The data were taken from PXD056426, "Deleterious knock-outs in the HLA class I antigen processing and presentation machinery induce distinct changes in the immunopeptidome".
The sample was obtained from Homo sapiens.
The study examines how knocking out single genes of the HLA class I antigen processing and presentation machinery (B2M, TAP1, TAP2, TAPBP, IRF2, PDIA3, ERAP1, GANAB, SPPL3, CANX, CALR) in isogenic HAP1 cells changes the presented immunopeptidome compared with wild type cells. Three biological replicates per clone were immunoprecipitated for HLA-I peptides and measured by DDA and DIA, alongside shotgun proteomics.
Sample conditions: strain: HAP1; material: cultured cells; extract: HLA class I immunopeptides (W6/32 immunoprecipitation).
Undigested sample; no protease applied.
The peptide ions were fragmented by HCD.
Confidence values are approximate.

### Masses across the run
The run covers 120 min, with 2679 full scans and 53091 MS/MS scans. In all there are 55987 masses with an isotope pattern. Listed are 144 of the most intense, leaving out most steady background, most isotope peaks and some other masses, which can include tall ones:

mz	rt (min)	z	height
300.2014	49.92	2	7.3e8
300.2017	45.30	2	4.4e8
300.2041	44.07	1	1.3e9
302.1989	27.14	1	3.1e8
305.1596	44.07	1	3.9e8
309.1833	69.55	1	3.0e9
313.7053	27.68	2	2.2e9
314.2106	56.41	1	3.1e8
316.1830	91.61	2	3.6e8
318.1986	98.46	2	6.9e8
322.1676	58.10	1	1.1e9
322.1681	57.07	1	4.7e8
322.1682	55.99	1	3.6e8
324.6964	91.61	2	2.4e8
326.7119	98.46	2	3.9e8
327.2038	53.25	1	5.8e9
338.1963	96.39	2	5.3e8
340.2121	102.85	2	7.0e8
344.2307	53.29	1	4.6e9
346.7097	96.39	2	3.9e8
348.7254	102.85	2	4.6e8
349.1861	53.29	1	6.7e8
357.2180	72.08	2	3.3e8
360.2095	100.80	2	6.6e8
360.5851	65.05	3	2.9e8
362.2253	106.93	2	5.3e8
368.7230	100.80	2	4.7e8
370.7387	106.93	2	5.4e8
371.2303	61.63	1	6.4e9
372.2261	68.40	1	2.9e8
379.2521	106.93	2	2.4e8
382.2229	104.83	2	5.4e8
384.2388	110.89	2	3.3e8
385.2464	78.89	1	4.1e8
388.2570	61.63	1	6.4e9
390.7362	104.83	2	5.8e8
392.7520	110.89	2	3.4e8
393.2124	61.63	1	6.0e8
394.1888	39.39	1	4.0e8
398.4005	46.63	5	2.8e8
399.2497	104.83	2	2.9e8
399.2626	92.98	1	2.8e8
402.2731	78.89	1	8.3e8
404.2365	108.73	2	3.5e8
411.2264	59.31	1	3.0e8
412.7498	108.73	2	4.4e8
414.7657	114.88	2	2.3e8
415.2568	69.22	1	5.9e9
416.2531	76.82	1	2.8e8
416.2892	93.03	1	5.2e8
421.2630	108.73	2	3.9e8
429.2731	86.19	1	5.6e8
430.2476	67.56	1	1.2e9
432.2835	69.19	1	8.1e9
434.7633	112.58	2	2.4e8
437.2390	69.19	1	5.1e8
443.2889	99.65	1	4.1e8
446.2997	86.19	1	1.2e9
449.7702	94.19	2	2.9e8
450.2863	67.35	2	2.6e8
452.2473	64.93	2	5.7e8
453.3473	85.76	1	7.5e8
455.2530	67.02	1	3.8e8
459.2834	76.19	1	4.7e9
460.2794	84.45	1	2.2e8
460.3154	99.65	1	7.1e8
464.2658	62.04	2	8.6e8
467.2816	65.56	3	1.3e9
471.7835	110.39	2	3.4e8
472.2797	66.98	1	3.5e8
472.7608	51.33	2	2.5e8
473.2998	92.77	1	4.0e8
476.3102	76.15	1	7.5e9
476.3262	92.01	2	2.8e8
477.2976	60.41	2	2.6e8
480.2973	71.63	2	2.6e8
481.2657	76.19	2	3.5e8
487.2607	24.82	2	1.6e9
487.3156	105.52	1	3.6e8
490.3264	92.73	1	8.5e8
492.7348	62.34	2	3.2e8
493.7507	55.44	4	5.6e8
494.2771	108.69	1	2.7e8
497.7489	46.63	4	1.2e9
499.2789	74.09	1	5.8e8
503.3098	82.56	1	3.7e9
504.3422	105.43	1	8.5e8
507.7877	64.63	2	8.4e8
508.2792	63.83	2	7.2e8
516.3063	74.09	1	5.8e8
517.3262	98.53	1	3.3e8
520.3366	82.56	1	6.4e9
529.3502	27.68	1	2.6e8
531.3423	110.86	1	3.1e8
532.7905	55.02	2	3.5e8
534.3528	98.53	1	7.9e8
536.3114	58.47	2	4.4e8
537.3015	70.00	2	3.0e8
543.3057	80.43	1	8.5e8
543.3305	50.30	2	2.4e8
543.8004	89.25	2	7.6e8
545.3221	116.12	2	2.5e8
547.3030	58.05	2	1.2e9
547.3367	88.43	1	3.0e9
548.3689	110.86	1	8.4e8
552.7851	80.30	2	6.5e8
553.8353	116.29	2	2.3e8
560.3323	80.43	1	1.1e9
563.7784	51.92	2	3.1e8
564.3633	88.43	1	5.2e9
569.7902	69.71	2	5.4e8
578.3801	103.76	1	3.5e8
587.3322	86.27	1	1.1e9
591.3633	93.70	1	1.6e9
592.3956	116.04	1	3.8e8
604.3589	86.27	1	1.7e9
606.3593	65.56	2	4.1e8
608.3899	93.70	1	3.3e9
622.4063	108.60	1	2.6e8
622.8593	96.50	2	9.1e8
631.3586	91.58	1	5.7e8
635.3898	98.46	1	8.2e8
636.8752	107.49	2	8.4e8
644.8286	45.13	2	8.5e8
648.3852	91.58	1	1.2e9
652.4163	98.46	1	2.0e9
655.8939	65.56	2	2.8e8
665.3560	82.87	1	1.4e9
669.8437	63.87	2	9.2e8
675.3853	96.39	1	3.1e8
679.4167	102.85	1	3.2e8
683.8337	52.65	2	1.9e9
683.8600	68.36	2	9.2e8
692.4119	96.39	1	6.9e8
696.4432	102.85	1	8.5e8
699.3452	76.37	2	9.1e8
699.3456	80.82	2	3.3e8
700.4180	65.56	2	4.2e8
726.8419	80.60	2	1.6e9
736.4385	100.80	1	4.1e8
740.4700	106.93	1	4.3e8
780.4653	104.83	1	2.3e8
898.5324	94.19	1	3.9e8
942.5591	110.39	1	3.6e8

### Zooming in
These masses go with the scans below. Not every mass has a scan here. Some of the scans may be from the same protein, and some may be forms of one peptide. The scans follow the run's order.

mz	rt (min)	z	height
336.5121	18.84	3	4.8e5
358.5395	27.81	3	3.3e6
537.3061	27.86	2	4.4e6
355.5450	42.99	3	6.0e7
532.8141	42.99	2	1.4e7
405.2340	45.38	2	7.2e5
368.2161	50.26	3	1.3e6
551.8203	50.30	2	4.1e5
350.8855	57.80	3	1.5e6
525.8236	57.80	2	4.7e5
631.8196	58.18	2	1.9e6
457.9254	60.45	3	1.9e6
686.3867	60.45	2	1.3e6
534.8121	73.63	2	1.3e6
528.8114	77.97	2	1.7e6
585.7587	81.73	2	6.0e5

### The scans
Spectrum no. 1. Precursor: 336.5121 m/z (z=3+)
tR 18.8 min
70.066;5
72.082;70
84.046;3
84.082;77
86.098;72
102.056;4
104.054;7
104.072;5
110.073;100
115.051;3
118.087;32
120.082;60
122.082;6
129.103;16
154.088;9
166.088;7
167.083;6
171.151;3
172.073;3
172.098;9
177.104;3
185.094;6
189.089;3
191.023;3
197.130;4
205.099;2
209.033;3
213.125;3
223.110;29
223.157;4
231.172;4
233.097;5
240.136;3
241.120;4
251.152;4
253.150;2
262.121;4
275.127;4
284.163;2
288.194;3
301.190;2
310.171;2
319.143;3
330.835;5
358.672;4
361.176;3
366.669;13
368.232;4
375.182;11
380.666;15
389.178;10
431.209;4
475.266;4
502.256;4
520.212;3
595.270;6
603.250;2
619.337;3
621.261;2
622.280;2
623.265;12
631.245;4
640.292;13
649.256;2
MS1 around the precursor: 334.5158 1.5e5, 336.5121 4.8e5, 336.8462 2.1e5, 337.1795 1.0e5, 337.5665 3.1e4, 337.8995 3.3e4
Explained peaks:
* 72.082 = V immonium
* 84.046 = E-H2O immonium
* 84.082 = K-NH3 immonium
* 86.098 = L/I immonium
* 102.056 = E immonium
* 104.054 = M immonium
* 110.073 = H immonium
* 115.051 = GG internal
* 118.087 = y1+
* 223.157 = HI-CO internal
* 231.172 = y2+
* 240.136 = b2-H2O+
* 241.120 = b2-NH3+
* 251.152 = HI internal
* 253.150 = y4++
* 275.127 = HH internal
* 310.171 = y6++
* 330.835 = precursor-NH3+++
* 368.232 = y3+
* 380.666 = b7-NH3++
* 389.178 = GGHH internal
* 431.209 = y8-H2O++
* 619.337 = y6+
* 622.280 = b6-H2O+
* 623.265 = b6-NH3+
* 640.292 = b6+
Best candidate: KEMGGHHIV 99%
Protein: Hypoxanthine-guanine phosphoribosyltransferase (HPRT1, P00492)

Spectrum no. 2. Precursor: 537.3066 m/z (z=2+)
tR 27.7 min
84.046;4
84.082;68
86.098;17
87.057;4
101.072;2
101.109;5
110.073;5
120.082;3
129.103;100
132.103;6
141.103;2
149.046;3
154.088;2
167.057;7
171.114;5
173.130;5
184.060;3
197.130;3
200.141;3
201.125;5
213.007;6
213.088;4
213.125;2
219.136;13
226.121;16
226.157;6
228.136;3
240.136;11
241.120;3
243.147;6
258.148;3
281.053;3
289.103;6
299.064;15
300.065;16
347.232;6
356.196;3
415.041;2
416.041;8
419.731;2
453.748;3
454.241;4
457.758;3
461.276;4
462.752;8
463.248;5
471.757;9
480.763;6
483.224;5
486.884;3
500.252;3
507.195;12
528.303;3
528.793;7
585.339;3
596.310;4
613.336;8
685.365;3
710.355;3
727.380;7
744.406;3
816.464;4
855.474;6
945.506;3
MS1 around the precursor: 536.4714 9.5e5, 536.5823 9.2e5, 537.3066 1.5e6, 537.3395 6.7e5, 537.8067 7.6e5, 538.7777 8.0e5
Explained peaks:
* 84.046 = E-H2O immonium
* 84.082 = K-NH3 immonium
* 86.098 = L/I immonium
* 87.057 = N immonium
* 101.109 = a1+
* 132.103 = y1+
* 201.125 = y2-H2O+
* 219.136 = y2+
* 240.136 = b2-H2O+
* 241.120 = b2-NH3+
* 258.148 = b2+
* 347.232 = y3+
* 356.196 = GANI internal
* 419.731 = b8-NH3++
* 461.276 = y4+
* 462.752 = b9-H2O++
* 463.248 = b9-NH3++
* 471.757 = b9++
* 483.224 = b5-NH3+
* 500.252 = b5+
* 528.303 = precursor-H2O++
* 528.793 = precursor-NH3++
* 585.339 = a6+
* 596.310 = b6-NH3+
* 613.336 = b6+
* 710.355 = b7-NH3+
* 727.380 = b7+
* 816.464 = y8+
* 855.474 = b8+
* 945.506 = y9+
Best candidate: KEGANINKSL 99%
Protein: Kinesin-like protein KIF1A (KIF1A, Q12756) (or a close relative)

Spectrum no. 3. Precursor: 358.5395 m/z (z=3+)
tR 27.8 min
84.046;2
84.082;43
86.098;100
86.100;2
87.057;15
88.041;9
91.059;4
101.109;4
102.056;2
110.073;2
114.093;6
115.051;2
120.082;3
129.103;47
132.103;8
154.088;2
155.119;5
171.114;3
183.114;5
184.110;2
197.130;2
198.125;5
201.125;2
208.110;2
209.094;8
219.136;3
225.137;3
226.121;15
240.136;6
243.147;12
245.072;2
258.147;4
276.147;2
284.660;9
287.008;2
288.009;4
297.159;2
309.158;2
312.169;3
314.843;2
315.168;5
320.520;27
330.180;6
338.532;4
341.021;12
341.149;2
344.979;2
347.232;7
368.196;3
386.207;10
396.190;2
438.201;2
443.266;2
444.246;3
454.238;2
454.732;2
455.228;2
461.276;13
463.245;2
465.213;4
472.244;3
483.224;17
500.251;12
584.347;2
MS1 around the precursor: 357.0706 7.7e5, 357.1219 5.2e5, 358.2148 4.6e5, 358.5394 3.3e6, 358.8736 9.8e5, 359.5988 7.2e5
The same neutral mass as scan 2, at another charge and at about the same time. The peaks in common include that scan's b2+, b5+, y1+, y2+, y3+ and y4+.
Explained peaks:
* 84.046 = E-H2O immonium
* 84.082 = K-NH3 immonium
* 86.098 = L/I immonium
* 87.057 = N immonium
* 101.109 = a1+
* 102.056 = E immonium
* 114.093 = y1-H2O+
* 132.103 = y1+
* 201.125 = y2-H2O+
* 219.136 = y2+
* 240.136 = b2-H2O+
* 243.147 = NK internal
* 258.147 = b2+
* 297.159 = b3-H2O+
* 312.169 = NKS-H2O internal
* 315.168 = b3+
* 330.180 = NKS internal
* 347.232 = y3+
* 368.196 = b4-H2O+
* 386.207 = b4+
* 443.266 = y4-H2O+
* 444.246 = y4-NH3+
* 461.276 = y4+
* 463.245 = b9-NH3++
* 483.224 = b5-NH3+
* 500.251 = b5+
Best candidate: KEGANINKSL 99%
Protein: Kinesin-like protein KIF1A (KIF1A, Q12756) (or a close relative)

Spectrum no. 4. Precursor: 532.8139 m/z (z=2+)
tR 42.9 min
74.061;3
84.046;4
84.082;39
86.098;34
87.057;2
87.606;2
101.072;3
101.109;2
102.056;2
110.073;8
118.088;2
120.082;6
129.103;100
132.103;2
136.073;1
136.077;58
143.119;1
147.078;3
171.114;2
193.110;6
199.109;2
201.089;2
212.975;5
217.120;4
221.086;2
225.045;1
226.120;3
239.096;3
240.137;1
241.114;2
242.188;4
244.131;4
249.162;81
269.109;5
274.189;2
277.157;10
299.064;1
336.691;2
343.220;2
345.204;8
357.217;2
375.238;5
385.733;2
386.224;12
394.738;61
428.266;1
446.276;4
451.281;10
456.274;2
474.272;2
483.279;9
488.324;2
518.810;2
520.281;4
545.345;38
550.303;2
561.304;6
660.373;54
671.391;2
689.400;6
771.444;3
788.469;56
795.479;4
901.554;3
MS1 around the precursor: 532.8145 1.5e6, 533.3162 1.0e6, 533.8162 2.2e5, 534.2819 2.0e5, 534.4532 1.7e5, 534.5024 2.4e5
Explained peaks:
* 74.061 = T immonium
* 84.082 = K-NH3 immonium
* 86.098 = L/I immonium
* 101.109 = K immonium
* 118.088 = y1+
* 136.077 = Y immonium
* 143.119 = GI-CO internal
* 171.114 = GI internal
* 242.188 = IK internal
* 244.131 = KD internal
* 249.162 = a2+
* 274.189 = y2+
* 277.157 = b2+
* 336.691 = b6-H2O++
* 357.217 = IKD internal
* 375.238 = y3+
* 385.733 = y7-H2O++
* 386.224 = y7-NH3++
* 394.738 = y7++
* 428.266 = GITR internal
* 451.281 = y8++
* 474.272 = b8++
* 488.324 = y4+
* 520.281 = b4+
* 545.345 = y5+
* 660.373 = y6+
* 771.444 = y7-NH3+
* 788.469 = y7+
* 901.554 = y8+
Best candidate: YIKDGITRV 99%
Protein: Kinesin-like protein KIF1A (KIF1A, Q12756) (or a close relative)

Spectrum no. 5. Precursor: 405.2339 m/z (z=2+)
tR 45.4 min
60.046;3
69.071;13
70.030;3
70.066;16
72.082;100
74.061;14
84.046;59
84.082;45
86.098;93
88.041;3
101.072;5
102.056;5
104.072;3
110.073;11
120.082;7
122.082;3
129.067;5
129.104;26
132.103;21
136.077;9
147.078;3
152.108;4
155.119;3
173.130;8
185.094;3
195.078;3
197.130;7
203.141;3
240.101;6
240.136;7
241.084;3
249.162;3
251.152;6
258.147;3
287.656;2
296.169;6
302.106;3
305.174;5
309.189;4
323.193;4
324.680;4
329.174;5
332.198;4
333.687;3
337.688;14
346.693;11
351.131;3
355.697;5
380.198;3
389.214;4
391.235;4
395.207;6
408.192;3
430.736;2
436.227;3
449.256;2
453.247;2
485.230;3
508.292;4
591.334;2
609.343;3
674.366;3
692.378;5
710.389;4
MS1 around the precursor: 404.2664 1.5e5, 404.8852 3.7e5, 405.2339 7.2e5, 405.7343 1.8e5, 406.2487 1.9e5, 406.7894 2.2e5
Explained peaks: none
Best candidate: none found

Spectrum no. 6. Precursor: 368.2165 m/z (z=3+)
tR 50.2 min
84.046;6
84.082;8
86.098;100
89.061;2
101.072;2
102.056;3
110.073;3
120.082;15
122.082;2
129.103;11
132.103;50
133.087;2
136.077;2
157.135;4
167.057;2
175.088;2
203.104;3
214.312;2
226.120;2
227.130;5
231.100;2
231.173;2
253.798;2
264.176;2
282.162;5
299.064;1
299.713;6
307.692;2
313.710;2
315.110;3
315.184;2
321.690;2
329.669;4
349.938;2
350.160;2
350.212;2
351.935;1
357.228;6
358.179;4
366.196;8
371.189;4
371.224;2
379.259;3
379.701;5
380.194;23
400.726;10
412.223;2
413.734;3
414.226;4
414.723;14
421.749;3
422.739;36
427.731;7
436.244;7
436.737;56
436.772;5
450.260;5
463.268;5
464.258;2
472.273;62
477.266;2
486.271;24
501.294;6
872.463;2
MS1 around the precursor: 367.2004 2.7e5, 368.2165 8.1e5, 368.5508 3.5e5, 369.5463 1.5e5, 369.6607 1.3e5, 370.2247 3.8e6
Explained peaks:
* 84.046 = E-H2O immonium
* 86.098 = L/I immonium
* 102.056 = E immonium
* 132.103 = y1+
* 203.104 = a2+
* 231.100 = b2+
* 231.173 = y2+
* 329.669 = b5++
* 371.189 = b6-H2O++
* 379.259 = y6++
* 380.194 = b6++
* 427.731 = b7-H2O++
* 436.737 = b7++
* 436.772 = y7++
* 477.266 = b8-H2O++
* 486.271 = b8++
* 501.294 = y8++
* 872.463 = b7+
Best candidate: TEDRRTLVL 99%
Protein: Very large A-kinase anchor protein (CRYBG3, Q68DQ2)

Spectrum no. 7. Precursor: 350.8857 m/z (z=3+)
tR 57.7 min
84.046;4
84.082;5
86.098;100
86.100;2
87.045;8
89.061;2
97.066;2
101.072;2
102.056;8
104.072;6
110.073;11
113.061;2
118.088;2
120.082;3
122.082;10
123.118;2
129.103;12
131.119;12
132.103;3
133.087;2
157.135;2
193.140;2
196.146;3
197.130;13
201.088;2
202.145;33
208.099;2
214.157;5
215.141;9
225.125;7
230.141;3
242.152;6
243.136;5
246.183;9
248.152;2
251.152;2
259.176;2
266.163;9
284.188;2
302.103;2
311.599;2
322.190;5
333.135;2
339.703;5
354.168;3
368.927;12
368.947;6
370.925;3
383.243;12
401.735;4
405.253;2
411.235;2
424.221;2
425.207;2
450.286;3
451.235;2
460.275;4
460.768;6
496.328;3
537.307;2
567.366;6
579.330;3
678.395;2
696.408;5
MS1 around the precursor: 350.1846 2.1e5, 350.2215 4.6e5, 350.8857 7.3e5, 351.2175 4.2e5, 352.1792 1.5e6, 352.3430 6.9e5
Explained peaks:
* 84.046 = E-H2O immonium
* 84.082 = K-NH3 immonium
* 86.098 = L/I immonium
* 101.072 = Q immonium
* 102.056 = E immonium
* 110.073 = H immonium
* 118.088 = y1+
* 201.088 = EA internal
* 214.157 = a2+
* 215.141 = LE-CO internal
* 225.125 = b2-NH3+
* 242.152 = b2+
* 243.136 = LE internal
* 246.183 = y2+
* 251.152 = IH internal
* 266.163 = HK internal
* 284.188 = y5++
* 322.190 = AIH internal
* 339.703 = y6-H2O++
* 383.243 = y3+
* 405.253 = y7++
* 450.286 = AIHK internal
* 451.235 = EAIH internal
* 460.275 = y8-H2O++
* 460.768 = y8-NH3++
* 496.328 = y4+
* 537.307 = b5-H2O+
* 567.366 = y5+
* 678.395 = y6-H2O+
* 696.408 = y6+
Best candidate: LQLEAIHKV 99%
Protein: General transcription factor 3C polypeptide 2 (GTF3C2, Q8WUA4)

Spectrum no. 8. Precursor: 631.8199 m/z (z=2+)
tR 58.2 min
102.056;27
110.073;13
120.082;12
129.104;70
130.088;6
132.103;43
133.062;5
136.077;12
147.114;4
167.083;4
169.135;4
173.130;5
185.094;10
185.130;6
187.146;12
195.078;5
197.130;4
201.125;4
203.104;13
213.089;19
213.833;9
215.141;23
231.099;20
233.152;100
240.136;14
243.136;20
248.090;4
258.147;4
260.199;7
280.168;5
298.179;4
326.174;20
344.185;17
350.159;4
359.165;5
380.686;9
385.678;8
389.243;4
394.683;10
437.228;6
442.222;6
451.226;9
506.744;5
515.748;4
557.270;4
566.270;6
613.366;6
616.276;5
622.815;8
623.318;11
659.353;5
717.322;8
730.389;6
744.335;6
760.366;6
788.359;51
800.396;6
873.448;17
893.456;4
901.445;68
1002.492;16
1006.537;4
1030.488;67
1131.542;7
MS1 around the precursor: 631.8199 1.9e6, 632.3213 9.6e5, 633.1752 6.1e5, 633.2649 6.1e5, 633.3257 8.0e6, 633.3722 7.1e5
Explained peaks:
* 102.056 = E immonium
* 132.103 = y1+
* 185.130 = AL internal
* 203.104 = a2+
* 213.089 = b2-H2O+
* 215.141 = y2-H2O+
* 231.099 = b2+
* 233.152 = y2+
* 243.136 = LE internal
* 344.185 = y3-H2O+
* 350.159 = b6-H2O++
* 359.165 = b6++
* 385.678 = b7-H2O++
* 394.683 = b7++
* 442.222 = b8-H2O++
* 451.226 = b8++
* 506.744 = b9-H2O++
* 515.748 = b9++
* 557.270 = b10-H2O++
* 566.270 = b10++
* 616.276 = b5+
* 622.815 = precursor-H2O++
* 623.318 = precursor-H2O++ 13C
* 717.322 = b6+
* 760.366 = a7+
* 788.359 = b7+
* 873.448 = a8+
* 901.445 = b8+
* 1002.492 = a9+
* 1030.488 = b9+
* 1131.542 = b10+
Best candidate: TEDRNTALETL 99%
Protein: Actin-related protein 2/3 complex subunit 1A (ARPC1A, Q92747)

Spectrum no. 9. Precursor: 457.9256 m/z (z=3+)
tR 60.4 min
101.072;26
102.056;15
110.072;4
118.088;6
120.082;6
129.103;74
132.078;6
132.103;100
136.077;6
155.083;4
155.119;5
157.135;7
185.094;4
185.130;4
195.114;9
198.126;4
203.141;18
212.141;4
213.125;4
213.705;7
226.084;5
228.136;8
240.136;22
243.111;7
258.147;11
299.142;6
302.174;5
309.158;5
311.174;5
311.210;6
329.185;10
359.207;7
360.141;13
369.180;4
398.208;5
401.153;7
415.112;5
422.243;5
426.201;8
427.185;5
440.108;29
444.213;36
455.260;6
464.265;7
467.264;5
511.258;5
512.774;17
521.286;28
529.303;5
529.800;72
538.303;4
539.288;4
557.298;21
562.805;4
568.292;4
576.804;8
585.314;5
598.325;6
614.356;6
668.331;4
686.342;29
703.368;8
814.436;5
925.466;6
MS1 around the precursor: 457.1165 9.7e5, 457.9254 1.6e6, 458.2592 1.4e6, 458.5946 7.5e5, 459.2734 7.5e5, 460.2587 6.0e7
Explained peaks:
* 101.072 = Q immonium
* 102.056 = E immonium
* 132.103 = y1+
* 185.130 = y2-H2O+
* 203.141 = y2+
* 228.136 = LN internal
* 240.136 = b2-H2O+
* 243.111 = NQ internal
* 258.147 = b2+
* 311.174 = b3-H2O+
* 329.185 = b3+
* 426.201 = b4-H2O+
* 427.185 = b4-NH3+
* 444.213 = b4+
* 455.260 = b8-H2O++
* 464.265 = b8++
* 512.774 = b9-NH3++
* 521.286 = b9++
* 529.303 = a5+
* 539.288 = b5-H2O+
* 557.298 = b5+
* 576.804 = b10-NH3++
* 585.314 = b10++
* 668.331 = b6-H2O+
* 686.342 = b6+
* 814.436 = b7+
Best candidate: KEADIEKLNQAL 99%
Protein: Sperm-associated antigen 5 (SPAG5, Q96R06)

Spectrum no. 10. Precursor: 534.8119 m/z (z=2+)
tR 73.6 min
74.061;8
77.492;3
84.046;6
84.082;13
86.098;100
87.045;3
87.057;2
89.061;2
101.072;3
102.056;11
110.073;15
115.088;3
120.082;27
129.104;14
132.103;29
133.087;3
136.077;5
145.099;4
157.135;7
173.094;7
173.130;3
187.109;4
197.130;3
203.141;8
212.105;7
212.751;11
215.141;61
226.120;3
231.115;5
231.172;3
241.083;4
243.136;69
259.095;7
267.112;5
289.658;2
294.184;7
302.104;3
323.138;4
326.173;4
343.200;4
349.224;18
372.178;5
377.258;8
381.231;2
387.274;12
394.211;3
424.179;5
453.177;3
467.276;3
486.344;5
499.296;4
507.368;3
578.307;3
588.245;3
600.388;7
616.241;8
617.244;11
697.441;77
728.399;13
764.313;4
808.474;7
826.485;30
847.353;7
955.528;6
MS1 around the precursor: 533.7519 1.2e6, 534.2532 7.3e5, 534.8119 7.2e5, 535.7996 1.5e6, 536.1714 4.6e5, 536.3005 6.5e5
Explained peaks:
* 84.046 = E-H2O immonium
* 86.098 = L/I immonium
* 87.057 = N immonium
* 102.056 = E immonium
* 132.103 = y1+
* 212.105 = PN internal
* 215.141 = a2+
* 231.172 = y2+
* 241.083 = EE-H2O internal
* 243.136 = b2+
* 259.095 = EE internal
* 349.224 = y6++
* 372.178 = b3+
* 387.274 = y3+
* 467.276 = PNVR internal
* 486.344 = y4+
* 600.388 = y5+
* 697.441 = y6+
* 808.474 = y7-H2O+
* 826.485 = y7+
* 955.528 = y8+
Best candidate: LEEPNVRVL 98%
Protein: Sepiapterin reductase (SPR, P35270)

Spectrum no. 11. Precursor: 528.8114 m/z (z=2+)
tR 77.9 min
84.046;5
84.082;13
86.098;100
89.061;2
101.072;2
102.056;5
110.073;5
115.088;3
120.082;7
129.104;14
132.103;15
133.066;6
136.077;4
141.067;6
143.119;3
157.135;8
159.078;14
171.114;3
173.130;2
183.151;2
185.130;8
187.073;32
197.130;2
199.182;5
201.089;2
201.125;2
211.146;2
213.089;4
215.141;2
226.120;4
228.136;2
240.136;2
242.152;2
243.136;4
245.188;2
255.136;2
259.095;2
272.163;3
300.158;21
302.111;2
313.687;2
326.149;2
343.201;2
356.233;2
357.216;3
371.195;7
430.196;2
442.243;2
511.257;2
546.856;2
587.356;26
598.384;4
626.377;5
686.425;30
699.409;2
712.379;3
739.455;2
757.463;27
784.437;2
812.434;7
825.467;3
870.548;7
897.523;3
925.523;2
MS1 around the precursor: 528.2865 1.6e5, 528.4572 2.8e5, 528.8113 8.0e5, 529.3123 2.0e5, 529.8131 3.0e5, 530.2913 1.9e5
Explained peaks:
* 84.046 = E-H2O immonium
* 86.098 = L/I immonium
* 102.056 = E immonium
* 132.103 = y1+
* 143.119 = AV-CO internal
* 157.135 = LA-CO internal
* 159.078 = a2+
* 171.114 = AV internal
* 185.130 = LA internal
* 187.073 = b2+
* 215.141 = EL-CO internal
* 228.136 = AVG internal
* 243.136 = EL internal
* 245.188 = y2+
* 272.163 = a3+
* 300.158 = b3+
* 343.201 = a4+
* 371.195 = b4+
* 442.243 = VGRE internal
* 587.356 = y5+
* 686.425 = y6+
* 739.455 = y7-H2O+
* 757.463 = y7+
* 784.437 = a8+
* 812.434 = b8+
* 870.548 = y8+
* 897.523 = a9+
* 925.523 = b9+
Best candidate: GELAVGREIL 99%
Protein: Mitogen-activated protein kinase kinase kinase 1 (MAP3K1, Q13233)

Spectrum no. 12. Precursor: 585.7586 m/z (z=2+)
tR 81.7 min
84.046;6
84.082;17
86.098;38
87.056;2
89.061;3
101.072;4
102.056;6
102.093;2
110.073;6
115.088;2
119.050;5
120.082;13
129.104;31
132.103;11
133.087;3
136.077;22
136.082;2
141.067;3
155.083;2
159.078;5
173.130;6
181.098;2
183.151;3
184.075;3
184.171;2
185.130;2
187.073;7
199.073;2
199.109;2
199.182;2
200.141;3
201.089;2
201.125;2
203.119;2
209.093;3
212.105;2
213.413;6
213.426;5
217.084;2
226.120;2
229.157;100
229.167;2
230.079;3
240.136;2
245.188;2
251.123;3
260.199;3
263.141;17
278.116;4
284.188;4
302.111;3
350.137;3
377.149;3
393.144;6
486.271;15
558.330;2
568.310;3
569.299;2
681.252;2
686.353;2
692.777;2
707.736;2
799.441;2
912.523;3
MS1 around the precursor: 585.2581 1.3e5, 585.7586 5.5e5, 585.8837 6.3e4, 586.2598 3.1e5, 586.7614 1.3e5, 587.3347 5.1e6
Explained peaks:
* 84.046 = E-H2O immonium
* 86.098 = L/I immonium
* 87.056 = N immonium
* 102.056 = E immonium
* 120.082 = F immonium
* 132.103 = y1+
* 136.077 = Y immonium
* 159.078 = a2+
* 187.073 = b2+
* 199.073 = SE-H2O internal
* 217.084 = SE internal
* 229.157 = y2+
* 230.079 = ND internal
* 278.116 = YN internal
* 350.137 = b3+
* 377.149 = NDF internal
* 393.144 = YND internal
Best candidate: GEYNDFSEPL 90%
Protein: Zinc finger CCHC domain-containing protein 12 (ZCCHC12, Q6PEW1)

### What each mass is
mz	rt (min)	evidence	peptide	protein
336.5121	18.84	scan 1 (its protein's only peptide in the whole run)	KEMGGHHIV	HPRT1 (rests on one peptide)
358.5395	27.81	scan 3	KEGANINKSL	KIF1A (or a close relative)
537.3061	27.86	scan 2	KEGANINKSL	KIF1A (or a close relative)
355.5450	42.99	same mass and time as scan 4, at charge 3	YIKDGITRV	KIF1A (or a close relative)
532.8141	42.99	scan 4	YIKDGITRV	KIF1A (or a close relative)
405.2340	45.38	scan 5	unknown	-
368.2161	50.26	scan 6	TEDRRTLVL	CRYBG3
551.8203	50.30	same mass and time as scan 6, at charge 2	TEDRRTLVL	CRYBG3
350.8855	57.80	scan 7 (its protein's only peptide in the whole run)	LQLEAIHKV	GTF3C2 (rests on one peptide)
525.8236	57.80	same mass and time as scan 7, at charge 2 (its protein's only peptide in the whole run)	LQLEAIHKV	GTF3C2 (rests on one peptide)
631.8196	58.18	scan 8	TEDRNTALETL	ARPC1A
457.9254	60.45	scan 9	KEADIEKLNQAL	SPAG5
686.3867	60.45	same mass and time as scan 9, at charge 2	KEADIEKLNQAL	SPAG5
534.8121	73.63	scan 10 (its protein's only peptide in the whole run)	LEEPNVRVL	SPR (rests on one peptide)
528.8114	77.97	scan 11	GELAVGREIL	MAP3K1
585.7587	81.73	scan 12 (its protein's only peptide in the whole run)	GEYNDFSEPL	ZCCHC12 (rests on one peptide)

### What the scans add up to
- Scans 2, 3 and 4: 2 peptides of Kinesin-like protein KIF1A (KIF1A, Q12756). These scans cover residues 266-275 and 510-518 of its 1690 residues. Each could also come from a close relative.